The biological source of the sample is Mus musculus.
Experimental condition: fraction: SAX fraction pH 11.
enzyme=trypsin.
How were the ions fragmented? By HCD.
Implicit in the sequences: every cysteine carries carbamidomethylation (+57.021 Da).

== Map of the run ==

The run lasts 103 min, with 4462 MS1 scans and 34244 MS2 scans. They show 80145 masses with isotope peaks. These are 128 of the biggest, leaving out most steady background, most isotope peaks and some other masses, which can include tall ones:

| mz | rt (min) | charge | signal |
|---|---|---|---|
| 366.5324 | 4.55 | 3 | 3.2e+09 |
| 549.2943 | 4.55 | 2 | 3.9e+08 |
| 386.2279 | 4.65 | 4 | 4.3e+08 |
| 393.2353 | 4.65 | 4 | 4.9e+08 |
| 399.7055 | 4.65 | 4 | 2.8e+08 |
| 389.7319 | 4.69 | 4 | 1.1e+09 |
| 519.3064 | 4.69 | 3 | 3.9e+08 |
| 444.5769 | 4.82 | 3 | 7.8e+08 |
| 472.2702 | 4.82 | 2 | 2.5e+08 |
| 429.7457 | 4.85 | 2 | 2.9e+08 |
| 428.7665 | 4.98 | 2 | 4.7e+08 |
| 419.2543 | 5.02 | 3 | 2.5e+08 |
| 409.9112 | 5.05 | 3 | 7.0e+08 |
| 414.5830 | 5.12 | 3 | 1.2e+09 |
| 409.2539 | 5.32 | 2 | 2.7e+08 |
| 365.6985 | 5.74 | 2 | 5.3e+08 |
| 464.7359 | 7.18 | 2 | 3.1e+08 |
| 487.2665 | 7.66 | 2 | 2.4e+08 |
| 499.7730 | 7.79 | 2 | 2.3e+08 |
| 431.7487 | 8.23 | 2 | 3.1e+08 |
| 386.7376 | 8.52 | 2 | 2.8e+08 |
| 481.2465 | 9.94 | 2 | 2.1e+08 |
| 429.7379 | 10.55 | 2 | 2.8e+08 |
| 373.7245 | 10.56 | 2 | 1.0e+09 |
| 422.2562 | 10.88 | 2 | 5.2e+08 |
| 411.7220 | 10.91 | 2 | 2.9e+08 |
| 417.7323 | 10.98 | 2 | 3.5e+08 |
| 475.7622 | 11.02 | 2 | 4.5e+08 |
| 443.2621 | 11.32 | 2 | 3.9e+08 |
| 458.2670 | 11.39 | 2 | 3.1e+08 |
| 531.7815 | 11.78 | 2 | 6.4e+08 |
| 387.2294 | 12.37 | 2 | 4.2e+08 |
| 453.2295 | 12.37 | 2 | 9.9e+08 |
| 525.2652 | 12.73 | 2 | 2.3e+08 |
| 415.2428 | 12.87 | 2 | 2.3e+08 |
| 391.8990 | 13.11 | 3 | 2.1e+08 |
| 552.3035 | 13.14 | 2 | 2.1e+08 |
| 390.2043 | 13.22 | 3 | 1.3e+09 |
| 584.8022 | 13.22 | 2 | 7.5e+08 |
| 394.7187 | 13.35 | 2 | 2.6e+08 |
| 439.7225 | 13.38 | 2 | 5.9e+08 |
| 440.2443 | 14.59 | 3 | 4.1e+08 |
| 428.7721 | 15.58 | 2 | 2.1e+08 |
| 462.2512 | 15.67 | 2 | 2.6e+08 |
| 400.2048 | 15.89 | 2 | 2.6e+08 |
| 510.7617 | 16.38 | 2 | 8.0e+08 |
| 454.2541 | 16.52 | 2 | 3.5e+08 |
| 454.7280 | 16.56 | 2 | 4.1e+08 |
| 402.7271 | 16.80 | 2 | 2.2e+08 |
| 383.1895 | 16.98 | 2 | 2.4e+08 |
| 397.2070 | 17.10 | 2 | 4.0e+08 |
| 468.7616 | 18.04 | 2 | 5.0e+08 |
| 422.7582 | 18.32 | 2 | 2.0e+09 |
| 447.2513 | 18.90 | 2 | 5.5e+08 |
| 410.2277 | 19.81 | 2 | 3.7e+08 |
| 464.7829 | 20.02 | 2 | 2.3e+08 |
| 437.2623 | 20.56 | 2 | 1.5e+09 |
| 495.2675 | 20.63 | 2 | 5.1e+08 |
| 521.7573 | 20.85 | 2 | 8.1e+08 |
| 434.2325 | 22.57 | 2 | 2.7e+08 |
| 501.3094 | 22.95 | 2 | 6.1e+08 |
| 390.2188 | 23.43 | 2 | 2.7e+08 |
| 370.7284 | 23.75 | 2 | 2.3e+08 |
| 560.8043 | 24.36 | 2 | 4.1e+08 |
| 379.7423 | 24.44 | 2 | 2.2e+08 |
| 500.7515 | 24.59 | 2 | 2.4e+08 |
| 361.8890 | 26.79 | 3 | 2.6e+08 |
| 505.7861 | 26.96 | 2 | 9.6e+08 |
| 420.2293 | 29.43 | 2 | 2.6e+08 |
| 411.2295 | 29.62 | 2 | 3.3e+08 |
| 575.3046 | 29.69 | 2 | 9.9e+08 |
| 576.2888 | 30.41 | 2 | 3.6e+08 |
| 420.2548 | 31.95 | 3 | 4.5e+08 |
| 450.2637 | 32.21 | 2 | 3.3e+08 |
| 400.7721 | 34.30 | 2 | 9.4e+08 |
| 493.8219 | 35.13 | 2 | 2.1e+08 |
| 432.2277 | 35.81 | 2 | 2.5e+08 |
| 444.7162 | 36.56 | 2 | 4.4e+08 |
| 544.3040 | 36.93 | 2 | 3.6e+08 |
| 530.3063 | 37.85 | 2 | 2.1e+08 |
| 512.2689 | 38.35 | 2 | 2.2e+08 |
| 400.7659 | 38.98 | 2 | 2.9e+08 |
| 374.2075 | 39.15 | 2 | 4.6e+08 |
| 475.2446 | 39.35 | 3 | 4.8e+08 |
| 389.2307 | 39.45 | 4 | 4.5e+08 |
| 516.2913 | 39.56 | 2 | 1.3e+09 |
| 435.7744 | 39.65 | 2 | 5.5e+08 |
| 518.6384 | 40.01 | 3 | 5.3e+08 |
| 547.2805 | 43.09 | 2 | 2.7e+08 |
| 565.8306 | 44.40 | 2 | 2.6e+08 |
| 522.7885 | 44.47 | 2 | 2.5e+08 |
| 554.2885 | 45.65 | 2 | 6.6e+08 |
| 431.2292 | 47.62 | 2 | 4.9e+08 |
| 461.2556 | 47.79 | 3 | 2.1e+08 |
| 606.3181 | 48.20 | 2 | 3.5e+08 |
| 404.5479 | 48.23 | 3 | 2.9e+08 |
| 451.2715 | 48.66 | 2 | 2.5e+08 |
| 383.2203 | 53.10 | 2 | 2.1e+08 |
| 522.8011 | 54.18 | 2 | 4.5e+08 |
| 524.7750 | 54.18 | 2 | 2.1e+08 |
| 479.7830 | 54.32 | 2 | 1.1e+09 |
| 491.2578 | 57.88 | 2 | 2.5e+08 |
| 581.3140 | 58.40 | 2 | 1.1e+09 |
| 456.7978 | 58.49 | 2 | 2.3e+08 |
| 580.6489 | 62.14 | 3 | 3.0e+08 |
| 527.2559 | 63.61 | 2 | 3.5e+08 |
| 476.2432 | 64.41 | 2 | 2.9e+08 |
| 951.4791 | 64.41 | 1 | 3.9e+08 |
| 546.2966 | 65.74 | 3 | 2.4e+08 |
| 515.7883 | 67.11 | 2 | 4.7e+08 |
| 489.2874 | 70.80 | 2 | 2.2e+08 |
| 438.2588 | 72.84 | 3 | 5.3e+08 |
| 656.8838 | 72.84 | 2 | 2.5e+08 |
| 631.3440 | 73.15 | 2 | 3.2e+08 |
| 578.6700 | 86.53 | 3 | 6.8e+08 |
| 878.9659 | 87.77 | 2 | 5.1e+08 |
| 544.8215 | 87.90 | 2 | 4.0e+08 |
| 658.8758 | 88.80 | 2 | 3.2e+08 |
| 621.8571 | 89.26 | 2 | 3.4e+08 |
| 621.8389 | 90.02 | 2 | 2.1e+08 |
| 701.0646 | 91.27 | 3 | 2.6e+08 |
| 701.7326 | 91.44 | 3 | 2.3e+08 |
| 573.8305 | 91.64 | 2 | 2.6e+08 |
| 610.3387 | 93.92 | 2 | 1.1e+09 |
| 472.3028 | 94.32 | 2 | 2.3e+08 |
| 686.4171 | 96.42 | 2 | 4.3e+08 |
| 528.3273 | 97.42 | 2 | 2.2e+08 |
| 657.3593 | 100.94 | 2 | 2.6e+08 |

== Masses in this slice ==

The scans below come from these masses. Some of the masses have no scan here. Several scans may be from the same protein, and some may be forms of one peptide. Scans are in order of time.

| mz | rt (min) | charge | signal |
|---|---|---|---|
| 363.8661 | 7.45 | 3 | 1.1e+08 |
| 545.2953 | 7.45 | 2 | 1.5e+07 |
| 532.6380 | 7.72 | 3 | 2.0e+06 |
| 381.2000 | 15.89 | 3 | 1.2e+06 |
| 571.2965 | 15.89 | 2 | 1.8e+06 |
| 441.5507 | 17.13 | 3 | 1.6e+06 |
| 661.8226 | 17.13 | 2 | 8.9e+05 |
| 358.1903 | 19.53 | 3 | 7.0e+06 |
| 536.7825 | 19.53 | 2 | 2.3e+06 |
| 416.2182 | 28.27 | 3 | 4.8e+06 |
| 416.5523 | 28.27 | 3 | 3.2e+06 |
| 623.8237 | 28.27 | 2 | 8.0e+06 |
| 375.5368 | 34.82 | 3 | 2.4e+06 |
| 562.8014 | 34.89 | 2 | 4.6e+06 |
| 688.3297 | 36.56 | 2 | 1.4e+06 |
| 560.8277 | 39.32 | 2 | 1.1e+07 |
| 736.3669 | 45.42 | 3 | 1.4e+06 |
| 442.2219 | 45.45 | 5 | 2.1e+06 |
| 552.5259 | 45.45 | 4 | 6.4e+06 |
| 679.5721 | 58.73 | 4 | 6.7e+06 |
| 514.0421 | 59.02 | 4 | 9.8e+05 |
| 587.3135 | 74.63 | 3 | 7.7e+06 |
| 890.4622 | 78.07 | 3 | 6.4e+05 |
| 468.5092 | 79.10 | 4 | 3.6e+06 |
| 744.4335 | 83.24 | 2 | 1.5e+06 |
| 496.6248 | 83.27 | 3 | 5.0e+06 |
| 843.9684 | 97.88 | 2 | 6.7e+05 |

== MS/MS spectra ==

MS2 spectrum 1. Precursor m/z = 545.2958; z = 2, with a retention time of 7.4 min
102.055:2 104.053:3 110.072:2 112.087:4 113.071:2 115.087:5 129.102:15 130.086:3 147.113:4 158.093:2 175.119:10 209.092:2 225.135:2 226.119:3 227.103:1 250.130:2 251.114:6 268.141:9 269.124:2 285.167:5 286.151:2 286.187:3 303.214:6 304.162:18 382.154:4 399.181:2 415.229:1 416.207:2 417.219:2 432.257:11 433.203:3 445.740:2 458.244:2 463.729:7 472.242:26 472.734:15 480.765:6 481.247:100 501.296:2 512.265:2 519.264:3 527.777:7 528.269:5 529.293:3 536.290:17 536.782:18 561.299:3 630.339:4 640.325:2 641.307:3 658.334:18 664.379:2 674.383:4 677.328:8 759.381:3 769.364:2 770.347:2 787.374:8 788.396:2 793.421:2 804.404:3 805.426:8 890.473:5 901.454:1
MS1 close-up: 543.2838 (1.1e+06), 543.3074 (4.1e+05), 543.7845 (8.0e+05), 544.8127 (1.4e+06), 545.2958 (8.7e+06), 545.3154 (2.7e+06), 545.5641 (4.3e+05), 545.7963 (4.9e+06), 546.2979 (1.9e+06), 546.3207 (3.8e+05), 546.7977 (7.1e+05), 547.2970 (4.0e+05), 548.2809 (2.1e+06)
Suggested sequence: QRMLEERK 0.99
From: NADH dehydrogenase [ubiquinone] 1 beta subcomplex subunit 10 (Ndufb10, Q9DCS9)
Fragment ions:
imm(E): 102.06
imm(M): 104.05
imm(R-NH3): 112.09
y1-H2O: 129.10
y1-NH3: 130.09
y1: 147.11
b2-NH3: 268.14
b2: 285.17
internal ER: 286.15
y2-NH3: 286.19
y2: 303.21
b3-NH3: 399.18
y3-NH3: 415.23
b3: 416.21
y3: 432.26
b7-NH3²⁺: 463.73
b7²⁺: 472.24
a4: 501.30
b4-NH3: 512.27
b4: 529.29
p-H2O²⁺: 536.29
p-NH3²⁺: 536.78
y4: 561.30
a5: 630.34
b5-H2O: 640.33
b5-NH3: 641.31
b5: 658.33
y5: 674.38
a6: 759.38
b6-H2O: 769.36
b6-NH3: 770.35
b6: 787.37
y6-NH3: 788.40
y6: 805.43

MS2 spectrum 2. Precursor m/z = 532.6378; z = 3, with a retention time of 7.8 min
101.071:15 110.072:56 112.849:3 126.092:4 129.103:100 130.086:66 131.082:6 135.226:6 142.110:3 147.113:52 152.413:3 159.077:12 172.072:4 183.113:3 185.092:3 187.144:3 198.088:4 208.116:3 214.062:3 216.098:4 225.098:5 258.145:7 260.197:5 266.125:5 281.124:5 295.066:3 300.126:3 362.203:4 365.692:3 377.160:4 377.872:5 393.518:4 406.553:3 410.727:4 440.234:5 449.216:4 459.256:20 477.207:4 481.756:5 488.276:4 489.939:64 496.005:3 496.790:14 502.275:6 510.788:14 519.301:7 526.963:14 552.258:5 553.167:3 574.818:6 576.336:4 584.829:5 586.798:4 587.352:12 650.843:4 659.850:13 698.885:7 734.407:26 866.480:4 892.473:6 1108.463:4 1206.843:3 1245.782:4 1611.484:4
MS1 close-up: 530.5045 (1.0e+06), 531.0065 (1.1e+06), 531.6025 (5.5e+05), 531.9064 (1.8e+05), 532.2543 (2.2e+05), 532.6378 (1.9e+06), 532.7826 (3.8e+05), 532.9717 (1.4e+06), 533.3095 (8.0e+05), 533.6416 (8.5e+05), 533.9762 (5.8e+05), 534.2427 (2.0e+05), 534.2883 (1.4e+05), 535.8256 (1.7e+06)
Suggested sequence: KAQSRLAQHQSTIK 0.99
From: Golgin subfamily A member 4 (Golga4, Q91VW5)
Fragment ions:
imm(Q): 101.07
imm(H): 110.07
y1-H2O: 129.10
y1-NH3: 130.09
y1: 147.11
b2-NH3: 183.11
internal QS-H2O: 198.09
internal QS: 216.10
y2: 260.20
internal QH: 266.13
y13³⁺: 489.94
b9-NH3²⁺: 502.28
b9²⁺: 510.79
p-NH3³⁺: 526.96
b10²⁺: 574.82
y5: 576.34
b12-H2O²⁺: 659.85
y12²⁺: 698.89
y13²⁺: 734.41
b8-NH3: 866.48

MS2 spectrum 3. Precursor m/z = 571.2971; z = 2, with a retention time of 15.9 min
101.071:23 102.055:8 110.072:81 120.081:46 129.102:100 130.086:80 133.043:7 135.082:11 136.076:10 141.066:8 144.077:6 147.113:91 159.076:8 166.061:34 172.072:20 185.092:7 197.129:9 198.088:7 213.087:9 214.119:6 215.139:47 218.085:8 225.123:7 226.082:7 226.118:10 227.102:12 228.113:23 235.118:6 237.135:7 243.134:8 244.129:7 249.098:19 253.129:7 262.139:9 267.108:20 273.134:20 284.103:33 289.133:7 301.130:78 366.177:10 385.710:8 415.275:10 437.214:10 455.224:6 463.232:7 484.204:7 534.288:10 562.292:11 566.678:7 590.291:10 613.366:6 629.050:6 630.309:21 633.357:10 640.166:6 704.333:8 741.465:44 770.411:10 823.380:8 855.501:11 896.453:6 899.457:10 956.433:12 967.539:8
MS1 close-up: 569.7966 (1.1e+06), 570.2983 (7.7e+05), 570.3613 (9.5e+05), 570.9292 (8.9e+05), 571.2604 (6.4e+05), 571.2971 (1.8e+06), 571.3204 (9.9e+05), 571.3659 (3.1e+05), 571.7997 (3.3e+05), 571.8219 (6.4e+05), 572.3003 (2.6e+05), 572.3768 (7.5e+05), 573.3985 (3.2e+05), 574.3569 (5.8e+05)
Suggested sequence: ELEHVNSSVK 0.99
From: Golgin subfamily A member 4 (Golga4, Q91VW5)
Fragment ions:
a1: 102.06
imm(H): 110.07
y1-H2O: 129.10
y1-NH3: 130.09
y1: 147.11
a2: 215.14
b2-H2O: 225.12
b2: 243.13
internal EHV: 366.18
y7²⁺: 385.71
y5: 534.29
p-H2O²⁺: 562.29
b5-H2O: 590.29
y6: 633.36
b6-H2O: 704.33
y7: 770.41
y8: 899.46

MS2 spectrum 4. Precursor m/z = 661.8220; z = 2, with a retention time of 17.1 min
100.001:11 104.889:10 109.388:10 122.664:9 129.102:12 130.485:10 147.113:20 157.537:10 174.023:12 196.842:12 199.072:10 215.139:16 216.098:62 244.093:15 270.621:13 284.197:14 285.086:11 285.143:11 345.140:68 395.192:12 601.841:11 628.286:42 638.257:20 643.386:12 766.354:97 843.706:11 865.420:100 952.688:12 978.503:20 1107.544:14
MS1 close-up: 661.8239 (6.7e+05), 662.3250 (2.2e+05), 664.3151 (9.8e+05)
Suggested sequence: TNELVCTSRDK 0.99
From: Golgin subfamily A member 4 (Golga4, Q91VW5)
Fragment ions:
y1-H2O: 129.10
y1: 147.11
b2-NH3: 199.07
b2: 216.10
internal NE: 244.09
b3: 345.14
y6: 766.35
y7: 865.42
y8: 978.50
y9: 1107.54

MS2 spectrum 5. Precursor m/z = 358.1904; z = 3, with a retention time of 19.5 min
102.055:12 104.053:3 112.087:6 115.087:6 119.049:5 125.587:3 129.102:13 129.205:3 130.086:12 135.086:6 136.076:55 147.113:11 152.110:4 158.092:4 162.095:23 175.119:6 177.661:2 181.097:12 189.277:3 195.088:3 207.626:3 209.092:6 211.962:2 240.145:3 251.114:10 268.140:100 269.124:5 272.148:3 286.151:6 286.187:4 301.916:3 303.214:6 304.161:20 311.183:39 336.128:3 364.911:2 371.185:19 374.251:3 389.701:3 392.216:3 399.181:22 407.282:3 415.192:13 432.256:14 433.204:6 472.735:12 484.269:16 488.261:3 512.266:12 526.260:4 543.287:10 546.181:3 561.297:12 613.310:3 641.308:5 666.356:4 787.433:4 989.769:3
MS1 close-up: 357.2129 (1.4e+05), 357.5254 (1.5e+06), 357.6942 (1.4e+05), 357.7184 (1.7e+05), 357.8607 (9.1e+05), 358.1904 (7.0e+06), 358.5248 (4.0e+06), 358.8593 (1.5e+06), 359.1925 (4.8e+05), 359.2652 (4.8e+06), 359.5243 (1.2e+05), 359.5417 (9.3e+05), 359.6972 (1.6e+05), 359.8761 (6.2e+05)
Against scan 1, the neutral mass is about 17.03 Da lighter. The peaks in common include scan 1's y1, y2, y3 and y4. Moved by the same mass: that scan's b2 to 268.14, b3 to 399.18, b4 to 512.27, b5 to 641.31.
Suggested sequence: (pyro)-QRMLEERK 0.99
From: NADH dehydrogenase [ubiquinone] 1 beta subcomplex subunit 10 (Ndufb10, Q9DCS9)
Fragment ions:
imm(E): 102.06
imm(M): 104.05
imm(R-NH3): 112.09
y1-H2O: 129.10
y1-NH3: 130.09
y1: 147.11
y2²⁺: 152.11
y3-H2O²⁺: 207.63
a2: 240.15
b2-NH3: 251.11
b2: 268.14
y4-H2O²⁺: 272.15
internal ER: 286.15
y2-NH3: 286.19
y2: 303.21
a3: 371.19
b3: 399.18
internal EER: 415.19
y3: 432.26
a4: 484.27
b4: 512.27
y4-H2O: 543.29
y4: 561.30
a5: 613.31
b5: 641.31

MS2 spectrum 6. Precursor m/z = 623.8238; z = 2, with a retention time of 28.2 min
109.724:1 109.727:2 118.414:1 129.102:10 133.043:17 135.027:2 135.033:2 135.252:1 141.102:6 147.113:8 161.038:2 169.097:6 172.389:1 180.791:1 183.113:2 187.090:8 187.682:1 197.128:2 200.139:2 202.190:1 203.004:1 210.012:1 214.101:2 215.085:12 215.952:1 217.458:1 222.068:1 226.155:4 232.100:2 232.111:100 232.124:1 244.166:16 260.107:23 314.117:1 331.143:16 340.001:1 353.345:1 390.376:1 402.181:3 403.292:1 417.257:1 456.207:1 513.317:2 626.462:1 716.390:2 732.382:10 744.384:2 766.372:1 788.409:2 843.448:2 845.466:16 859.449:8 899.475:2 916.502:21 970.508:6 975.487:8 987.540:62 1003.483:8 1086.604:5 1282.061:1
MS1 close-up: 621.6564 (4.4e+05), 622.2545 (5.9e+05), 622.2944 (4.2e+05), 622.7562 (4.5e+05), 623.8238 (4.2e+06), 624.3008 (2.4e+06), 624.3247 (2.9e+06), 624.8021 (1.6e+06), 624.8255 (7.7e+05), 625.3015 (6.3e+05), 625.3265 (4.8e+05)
Suggested sequence: CVAALTRACPK 0.99
From: Cullin-associated NEDD8-dissociated protein 1 (Cand1, Q6ZQ38)
Fragment ions:
y1-H2O: 129.10
a1: 133.04
y1: 147.11
y2-H2O: 226.16
a2: 232.11
y2: 244.17
b2: 260.11
b3: 331.14
b4: 402.18
y6: 732.38
b8: 843.45
y7: 845.47
y8-NH3: 899.48
y8: 916.50
y9-NH3: 970.51
a9: 975.49
y9: 987.54
b9: 1003.48
y10: 1086.60

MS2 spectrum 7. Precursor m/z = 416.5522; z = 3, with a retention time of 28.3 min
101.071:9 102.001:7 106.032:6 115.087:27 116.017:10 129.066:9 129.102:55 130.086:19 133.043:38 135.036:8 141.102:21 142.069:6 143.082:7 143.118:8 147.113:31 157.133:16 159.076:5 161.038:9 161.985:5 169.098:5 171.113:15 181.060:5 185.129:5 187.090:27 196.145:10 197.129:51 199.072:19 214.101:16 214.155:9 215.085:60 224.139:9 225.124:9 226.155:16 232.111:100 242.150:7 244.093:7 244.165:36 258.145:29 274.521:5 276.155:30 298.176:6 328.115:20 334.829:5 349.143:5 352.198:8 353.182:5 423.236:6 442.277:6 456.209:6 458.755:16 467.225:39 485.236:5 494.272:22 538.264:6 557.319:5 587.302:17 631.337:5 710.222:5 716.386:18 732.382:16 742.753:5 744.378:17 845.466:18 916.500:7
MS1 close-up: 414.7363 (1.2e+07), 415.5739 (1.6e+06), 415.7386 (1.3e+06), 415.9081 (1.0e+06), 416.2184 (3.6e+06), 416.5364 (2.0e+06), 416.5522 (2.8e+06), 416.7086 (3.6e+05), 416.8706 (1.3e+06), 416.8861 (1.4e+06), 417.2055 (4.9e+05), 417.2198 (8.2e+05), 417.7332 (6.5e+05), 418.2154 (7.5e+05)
Suggested sequence: CVAALTRACPK picked at isotope +1 0.99
From: Cullin-associated NEDD8-dissociated protein 1 (Cand1, Q6ZQ38)
Fragment ions:
y1-H2O: 129.10
y1-NH3: 130.09
a1: 133.04
y1: 147.11
y2-H2O: 226.16
a2: 232.11
internal VAA: 242.15
y2: 244.17
y7²⁺: 423.24
internal ALTR: 442.28
y8²⁺: 458.76
y9²⁺: 494.27
y5: 631.34
y6: 732.38
y7: 845.47
y8: 916.50

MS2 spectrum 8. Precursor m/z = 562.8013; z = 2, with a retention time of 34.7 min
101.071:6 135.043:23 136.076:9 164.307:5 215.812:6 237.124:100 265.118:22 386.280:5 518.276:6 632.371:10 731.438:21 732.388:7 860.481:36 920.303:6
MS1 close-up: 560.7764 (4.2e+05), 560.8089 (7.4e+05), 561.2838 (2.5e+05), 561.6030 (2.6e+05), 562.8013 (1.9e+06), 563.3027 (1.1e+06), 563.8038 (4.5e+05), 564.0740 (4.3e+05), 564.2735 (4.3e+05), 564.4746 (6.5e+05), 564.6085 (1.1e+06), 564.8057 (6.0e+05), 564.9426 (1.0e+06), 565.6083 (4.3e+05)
Suggested sequence: TYEVSLREK 0.90
From: DNA damage-binding protein 1 (Ddb1, Q3U1J4)
Fragment ions:
imm(Y): 136.08
a2: 237.12
b2: 265.12
y5: 632.37
y6: 731.44
y7: 860.48

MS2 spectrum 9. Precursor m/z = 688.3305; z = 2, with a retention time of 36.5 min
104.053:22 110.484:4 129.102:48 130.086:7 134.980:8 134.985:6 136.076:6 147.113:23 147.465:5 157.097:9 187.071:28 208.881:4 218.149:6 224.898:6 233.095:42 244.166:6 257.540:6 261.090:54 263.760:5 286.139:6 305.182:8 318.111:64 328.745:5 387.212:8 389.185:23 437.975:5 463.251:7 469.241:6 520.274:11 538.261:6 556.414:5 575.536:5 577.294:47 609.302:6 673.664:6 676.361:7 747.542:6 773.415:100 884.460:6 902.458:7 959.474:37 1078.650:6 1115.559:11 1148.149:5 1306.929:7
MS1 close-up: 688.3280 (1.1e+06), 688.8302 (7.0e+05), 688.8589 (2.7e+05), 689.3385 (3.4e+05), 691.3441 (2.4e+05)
Suggested sequence: MEGVGEPVGGGTSAK 0.99
From: Golgin subfamily A member 4 (Golga4, Q91VW5)
Fragment ions:
imm(M): 104.05
y1-H2O: 129.10
y1-NH3: 130.09
y1: 147.11
internal GV: 157.10
internal EG: 187.07
y2: 218.15
a2: 233.10
b2: 261.09
internal EGV: 286.14
y3: 305.18
b3: 318.11
y9²⁺: 387.21
y5: 463.25
internal PVGGGT: 469.24
y6: 520.27
y7: 577.29
y8: 676.36
y9: 773.42
y10: 902.46
y11: 959.47
y13: 1115.56

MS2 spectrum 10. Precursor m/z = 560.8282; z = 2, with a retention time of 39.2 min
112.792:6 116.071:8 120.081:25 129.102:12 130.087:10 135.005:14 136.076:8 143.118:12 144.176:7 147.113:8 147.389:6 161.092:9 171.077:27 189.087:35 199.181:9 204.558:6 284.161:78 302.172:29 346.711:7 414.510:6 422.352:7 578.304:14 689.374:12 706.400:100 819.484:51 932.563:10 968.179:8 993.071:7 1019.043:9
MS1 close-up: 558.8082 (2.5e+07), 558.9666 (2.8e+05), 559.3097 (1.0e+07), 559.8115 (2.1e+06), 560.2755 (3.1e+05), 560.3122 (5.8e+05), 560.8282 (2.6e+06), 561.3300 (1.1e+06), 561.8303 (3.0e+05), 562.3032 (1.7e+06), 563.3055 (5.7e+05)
Suggested sequence: STLLFGQRAK 0.90
From: Kinesin-1 heavy chain (Kif5b, Q61768)
Fragment ions:
imm(F): 120.08
y1-H2O: 129.10
y1-NH3: 130.09
y1: 147.11
a2: 161.09
b2-H2O: 171.08
b2: 189.09
b3-H2O: 284.16
b3: 302.17
y6-NH3: 689.37
y6: 706.40
y7: 819.48
y8: 932.56

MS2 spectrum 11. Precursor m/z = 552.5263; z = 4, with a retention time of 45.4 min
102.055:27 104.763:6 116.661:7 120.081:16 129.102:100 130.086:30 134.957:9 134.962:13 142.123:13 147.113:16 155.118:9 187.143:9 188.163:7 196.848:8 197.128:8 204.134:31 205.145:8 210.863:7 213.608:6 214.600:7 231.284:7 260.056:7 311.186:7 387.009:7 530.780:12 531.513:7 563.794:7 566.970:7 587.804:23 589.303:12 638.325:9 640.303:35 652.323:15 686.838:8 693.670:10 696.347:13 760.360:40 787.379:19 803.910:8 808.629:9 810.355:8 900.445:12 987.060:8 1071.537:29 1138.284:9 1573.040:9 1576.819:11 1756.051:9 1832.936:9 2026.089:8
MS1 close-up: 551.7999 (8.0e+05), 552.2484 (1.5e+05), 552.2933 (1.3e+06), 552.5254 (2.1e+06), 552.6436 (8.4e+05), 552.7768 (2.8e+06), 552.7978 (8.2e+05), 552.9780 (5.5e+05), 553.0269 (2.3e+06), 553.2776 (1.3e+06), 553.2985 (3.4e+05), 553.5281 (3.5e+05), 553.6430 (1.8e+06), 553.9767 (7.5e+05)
Suggested sequence: VMCRFRPLNESEVNRGDK 0.90
From: Kinesin-1 heavy chain (Kif5b, Q61768)
Fragment ions:
imm(E): 102.06
imm(F): 120.08
y1-H2O: 129.10
y1-NH3: 130.09
y1: 147.11
b8²⁺: 530.78
b9²⁺: 587.80
y5: 589.30
b10²⁺: 652.32
b11-H2O²⁺: 686.84
b12²⁺: 760.36

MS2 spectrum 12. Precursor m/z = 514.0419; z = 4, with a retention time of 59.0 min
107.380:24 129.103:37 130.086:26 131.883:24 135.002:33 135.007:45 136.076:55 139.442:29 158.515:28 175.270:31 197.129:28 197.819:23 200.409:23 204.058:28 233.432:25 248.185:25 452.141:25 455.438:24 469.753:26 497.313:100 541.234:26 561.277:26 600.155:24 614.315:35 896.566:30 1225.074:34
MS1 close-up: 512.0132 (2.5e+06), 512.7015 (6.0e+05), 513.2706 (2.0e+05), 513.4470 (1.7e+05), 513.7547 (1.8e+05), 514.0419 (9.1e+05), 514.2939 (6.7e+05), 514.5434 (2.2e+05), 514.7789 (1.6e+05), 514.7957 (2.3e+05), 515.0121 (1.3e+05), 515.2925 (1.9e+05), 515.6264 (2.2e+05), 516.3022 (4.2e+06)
Suggested sequence: KLEEGGPVYSPPAQVVVRK 0.60; or none of these 0.40
From: Mitochondrial proton/calcium exchanger protein (Letm1, Q9Z2I0), if the peptide is right
Fragment ions:
y1-H2O: 129.10
y1-NH3: 130.09
imm(Y): 136.08
y9²⁺: 497.31
b6: 614.32
y8: 896.57

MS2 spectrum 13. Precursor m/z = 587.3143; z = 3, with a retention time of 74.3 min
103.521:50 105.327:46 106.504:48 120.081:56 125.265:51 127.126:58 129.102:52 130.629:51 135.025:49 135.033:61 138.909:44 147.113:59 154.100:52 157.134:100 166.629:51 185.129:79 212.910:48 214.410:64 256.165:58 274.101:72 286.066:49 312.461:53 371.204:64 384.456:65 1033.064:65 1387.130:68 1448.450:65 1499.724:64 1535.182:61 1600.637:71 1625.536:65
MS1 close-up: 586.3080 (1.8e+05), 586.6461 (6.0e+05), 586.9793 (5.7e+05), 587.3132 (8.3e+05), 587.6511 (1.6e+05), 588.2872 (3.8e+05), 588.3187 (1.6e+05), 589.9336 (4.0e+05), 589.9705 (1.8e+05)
Suggested sequence: no peptide assigned

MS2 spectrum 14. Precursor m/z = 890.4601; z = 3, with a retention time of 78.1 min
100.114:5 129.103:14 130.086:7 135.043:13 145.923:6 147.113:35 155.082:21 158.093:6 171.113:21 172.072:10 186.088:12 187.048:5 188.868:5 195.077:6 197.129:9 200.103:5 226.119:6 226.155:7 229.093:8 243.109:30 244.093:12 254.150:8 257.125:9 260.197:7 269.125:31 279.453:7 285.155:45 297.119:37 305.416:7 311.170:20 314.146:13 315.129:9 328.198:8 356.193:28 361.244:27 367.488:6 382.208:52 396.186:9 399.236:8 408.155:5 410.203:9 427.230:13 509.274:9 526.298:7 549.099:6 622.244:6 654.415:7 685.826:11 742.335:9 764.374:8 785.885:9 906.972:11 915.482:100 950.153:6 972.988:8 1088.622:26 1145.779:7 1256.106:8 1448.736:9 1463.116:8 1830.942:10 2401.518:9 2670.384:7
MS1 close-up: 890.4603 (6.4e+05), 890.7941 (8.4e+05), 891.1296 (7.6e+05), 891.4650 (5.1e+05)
Suggested sequence: LGNAAVAQDPGVQTSGDCRAQLVTLK 0.90
From: Terminal uridylyltransferase 7 (Tut7, Q5BLK4)
Fragment ions:
y1-H2O: 129.10
y1-NH3: 130.09
y1: 147.11
internal PG: 155.08
internal NA-CO: 158.09
b2: 171.11
internal GN: 172.07
internal NA: 186.09
internal AQ: 200.10
internal GNA: 243.11
internal QD: 244.09
internal PGV: 254.15
internal NAA: 257.13
y2: 260.20
b3: 285.16
internal GNAA: 314.15
internal AQD: 315.13
a4: 328.20
b4: 356.19
y3: 361.24
internal PGVQ: 382.21
a5: 399.24
b5-NH3: 410.20
b5: 427.23
b6-NH3: 509.27
b6: 526.30
y17-NH3²⁺: 906.97
y17²⁺: 915.48
y18²⁺: 972.99
y9: 1088.62
y13: 1448.74

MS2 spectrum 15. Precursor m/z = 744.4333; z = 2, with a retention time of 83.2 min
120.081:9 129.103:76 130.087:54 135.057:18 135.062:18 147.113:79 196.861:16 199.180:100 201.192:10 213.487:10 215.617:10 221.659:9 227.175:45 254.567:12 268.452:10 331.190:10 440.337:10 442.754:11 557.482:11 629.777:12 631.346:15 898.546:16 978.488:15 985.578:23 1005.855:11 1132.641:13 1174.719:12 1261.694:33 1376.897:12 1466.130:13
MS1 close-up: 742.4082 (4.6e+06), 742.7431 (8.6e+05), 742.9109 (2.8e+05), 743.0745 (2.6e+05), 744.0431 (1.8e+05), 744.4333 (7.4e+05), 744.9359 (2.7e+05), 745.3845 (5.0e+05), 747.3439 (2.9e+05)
Suggested sequence: LIEFSPLRATNVK 0.90
From: N-acetylgalactosamine kinase (Galk2, Q68FH4)
Fragment ions:
imm(F): 120.08
y1-H2O: 129.10
y1-NH3: 130.09
y1: 147.11
a2: 199.18
b2: 227.18
y11²⁺: 631.35
y8: 898.55
y9: 985.58
y10: 1132.64
y11: 1261.69

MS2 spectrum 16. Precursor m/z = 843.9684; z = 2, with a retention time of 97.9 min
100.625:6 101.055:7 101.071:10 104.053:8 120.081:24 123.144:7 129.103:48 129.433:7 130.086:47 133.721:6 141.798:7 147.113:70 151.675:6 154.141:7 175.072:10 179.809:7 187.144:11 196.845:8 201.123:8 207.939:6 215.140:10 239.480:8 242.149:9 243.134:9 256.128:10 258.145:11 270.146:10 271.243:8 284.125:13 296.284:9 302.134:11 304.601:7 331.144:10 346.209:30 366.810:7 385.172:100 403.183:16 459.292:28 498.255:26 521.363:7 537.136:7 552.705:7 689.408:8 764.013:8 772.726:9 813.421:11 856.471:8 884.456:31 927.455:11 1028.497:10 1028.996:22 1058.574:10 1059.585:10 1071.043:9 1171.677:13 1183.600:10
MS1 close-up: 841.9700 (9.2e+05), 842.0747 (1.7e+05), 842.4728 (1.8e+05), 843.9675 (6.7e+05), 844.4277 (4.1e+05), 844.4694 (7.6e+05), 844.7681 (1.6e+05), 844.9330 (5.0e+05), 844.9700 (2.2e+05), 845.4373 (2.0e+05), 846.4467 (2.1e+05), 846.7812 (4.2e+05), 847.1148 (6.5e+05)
Suggested sequence: DSVTILELQTQLAQK 0.99
From: Golgin subfamily A member 4 (Golga4, Q91VW5)
Fragment ions:
imm(Q): 101.07
y1-H2O: 129.10
y1-NH3: 130.09
y1: 147.11
a2: 175.07
internal TI-CO: 187.14
internal VT: 201.12
internal TI: 215.14
internal LQ: 242.15
internal LE: 243.13
y2-NH3: 258.15
b3-H2O: 284.13
b3: 302.13
y3: 346.21
b4-H2O: 385.17
b4: 403.18
y4: 459.29
b5-H2O: 498.26
y9: 1058.57
y9 13C: 1059.59
y10: 1171.68

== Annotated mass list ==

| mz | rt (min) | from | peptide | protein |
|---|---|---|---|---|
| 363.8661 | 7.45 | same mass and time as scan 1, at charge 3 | QRMLEERK | Ndufb10 |
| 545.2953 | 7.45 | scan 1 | QRMLEERK | Ndufb10 |
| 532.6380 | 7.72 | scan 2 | KAQSRLAQHQSTIK | Golga4 |
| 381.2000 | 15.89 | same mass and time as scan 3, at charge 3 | ELEHVNSSVK | Golga4 |
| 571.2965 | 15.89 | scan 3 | ELEHVNSSVK | Golga4 |
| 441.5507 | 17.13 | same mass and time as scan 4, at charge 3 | TNELVCTSRDK | Golga4 |
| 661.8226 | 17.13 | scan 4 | TNELVCTSRDK | Golga4 |
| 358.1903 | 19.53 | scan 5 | (pyro)-QRMLEERK | Ndufb10 |
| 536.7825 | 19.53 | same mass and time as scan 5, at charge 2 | (pyro)-QRMLEERK | Ndufb10 |
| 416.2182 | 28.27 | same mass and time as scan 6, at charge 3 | CVAALTRACPK | Cand1 |
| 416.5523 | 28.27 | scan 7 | CVAALTRACPK picked at isotope +1 | Cand1 |
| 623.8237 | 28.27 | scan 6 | CVAALTRACPK | Cand1 |
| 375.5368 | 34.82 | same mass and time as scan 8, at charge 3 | TYEVSLREK | Ddb1 |
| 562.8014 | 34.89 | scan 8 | TYEVSLREK | Ddb1 |
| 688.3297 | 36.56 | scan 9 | MEGVGEPVGGGTSAK | Golga4 |
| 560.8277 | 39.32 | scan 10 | STLLFGQRAK | Kif5b |
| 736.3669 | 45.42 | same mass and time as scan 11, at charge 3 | VMCRFRPLNESEVNRGDK | Kif5b |
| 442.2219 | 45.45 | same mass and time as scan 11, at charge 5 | VMCRFRPLNESEVNRGDK | Kif5b |
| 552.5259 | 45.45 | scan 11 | VMCRFRPLNESEVNRGDK | Kif5b |
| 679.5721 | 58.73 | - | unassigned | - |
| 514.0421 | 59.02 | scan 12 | KLEEGGPVYSPPAQVVVRK (uncertain) | Letm1, if the peptide is right |
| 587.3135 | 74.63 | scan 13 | unassigned | - |
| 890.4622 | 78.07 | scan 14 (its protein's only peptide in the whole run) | LGNAAVAQDPGVQTSGDCRAQLVTLK | Tut7 (rests on one peptide) |
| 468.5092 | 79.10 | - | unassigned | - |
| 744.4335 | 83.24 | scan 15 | LIEFSPLRATNVK | Galk2 |
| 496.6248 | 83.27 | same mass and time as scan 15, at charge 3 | LIEFSPLRATNVK | Galk2 |
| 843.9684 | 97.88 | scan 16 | DSVTILELQTQLAQK | Golga4 |

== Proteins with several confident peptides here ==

- Scans 2, 3, 4, 9 and 16: 5 peptides of Golgin subfamily A member 4 (Golga4, Q91VW5). These scans cover residues 285-299, 1247-1257, 1463-1476, 1622-1631 and 2111-2125 of its 2238 residues.
- Scans 10 and 11: 2 peptides of Kinesin-1 heavy chain (Kif5b, Q61768). These scans cover residues 11-28 and 314-323 of its 963 residues.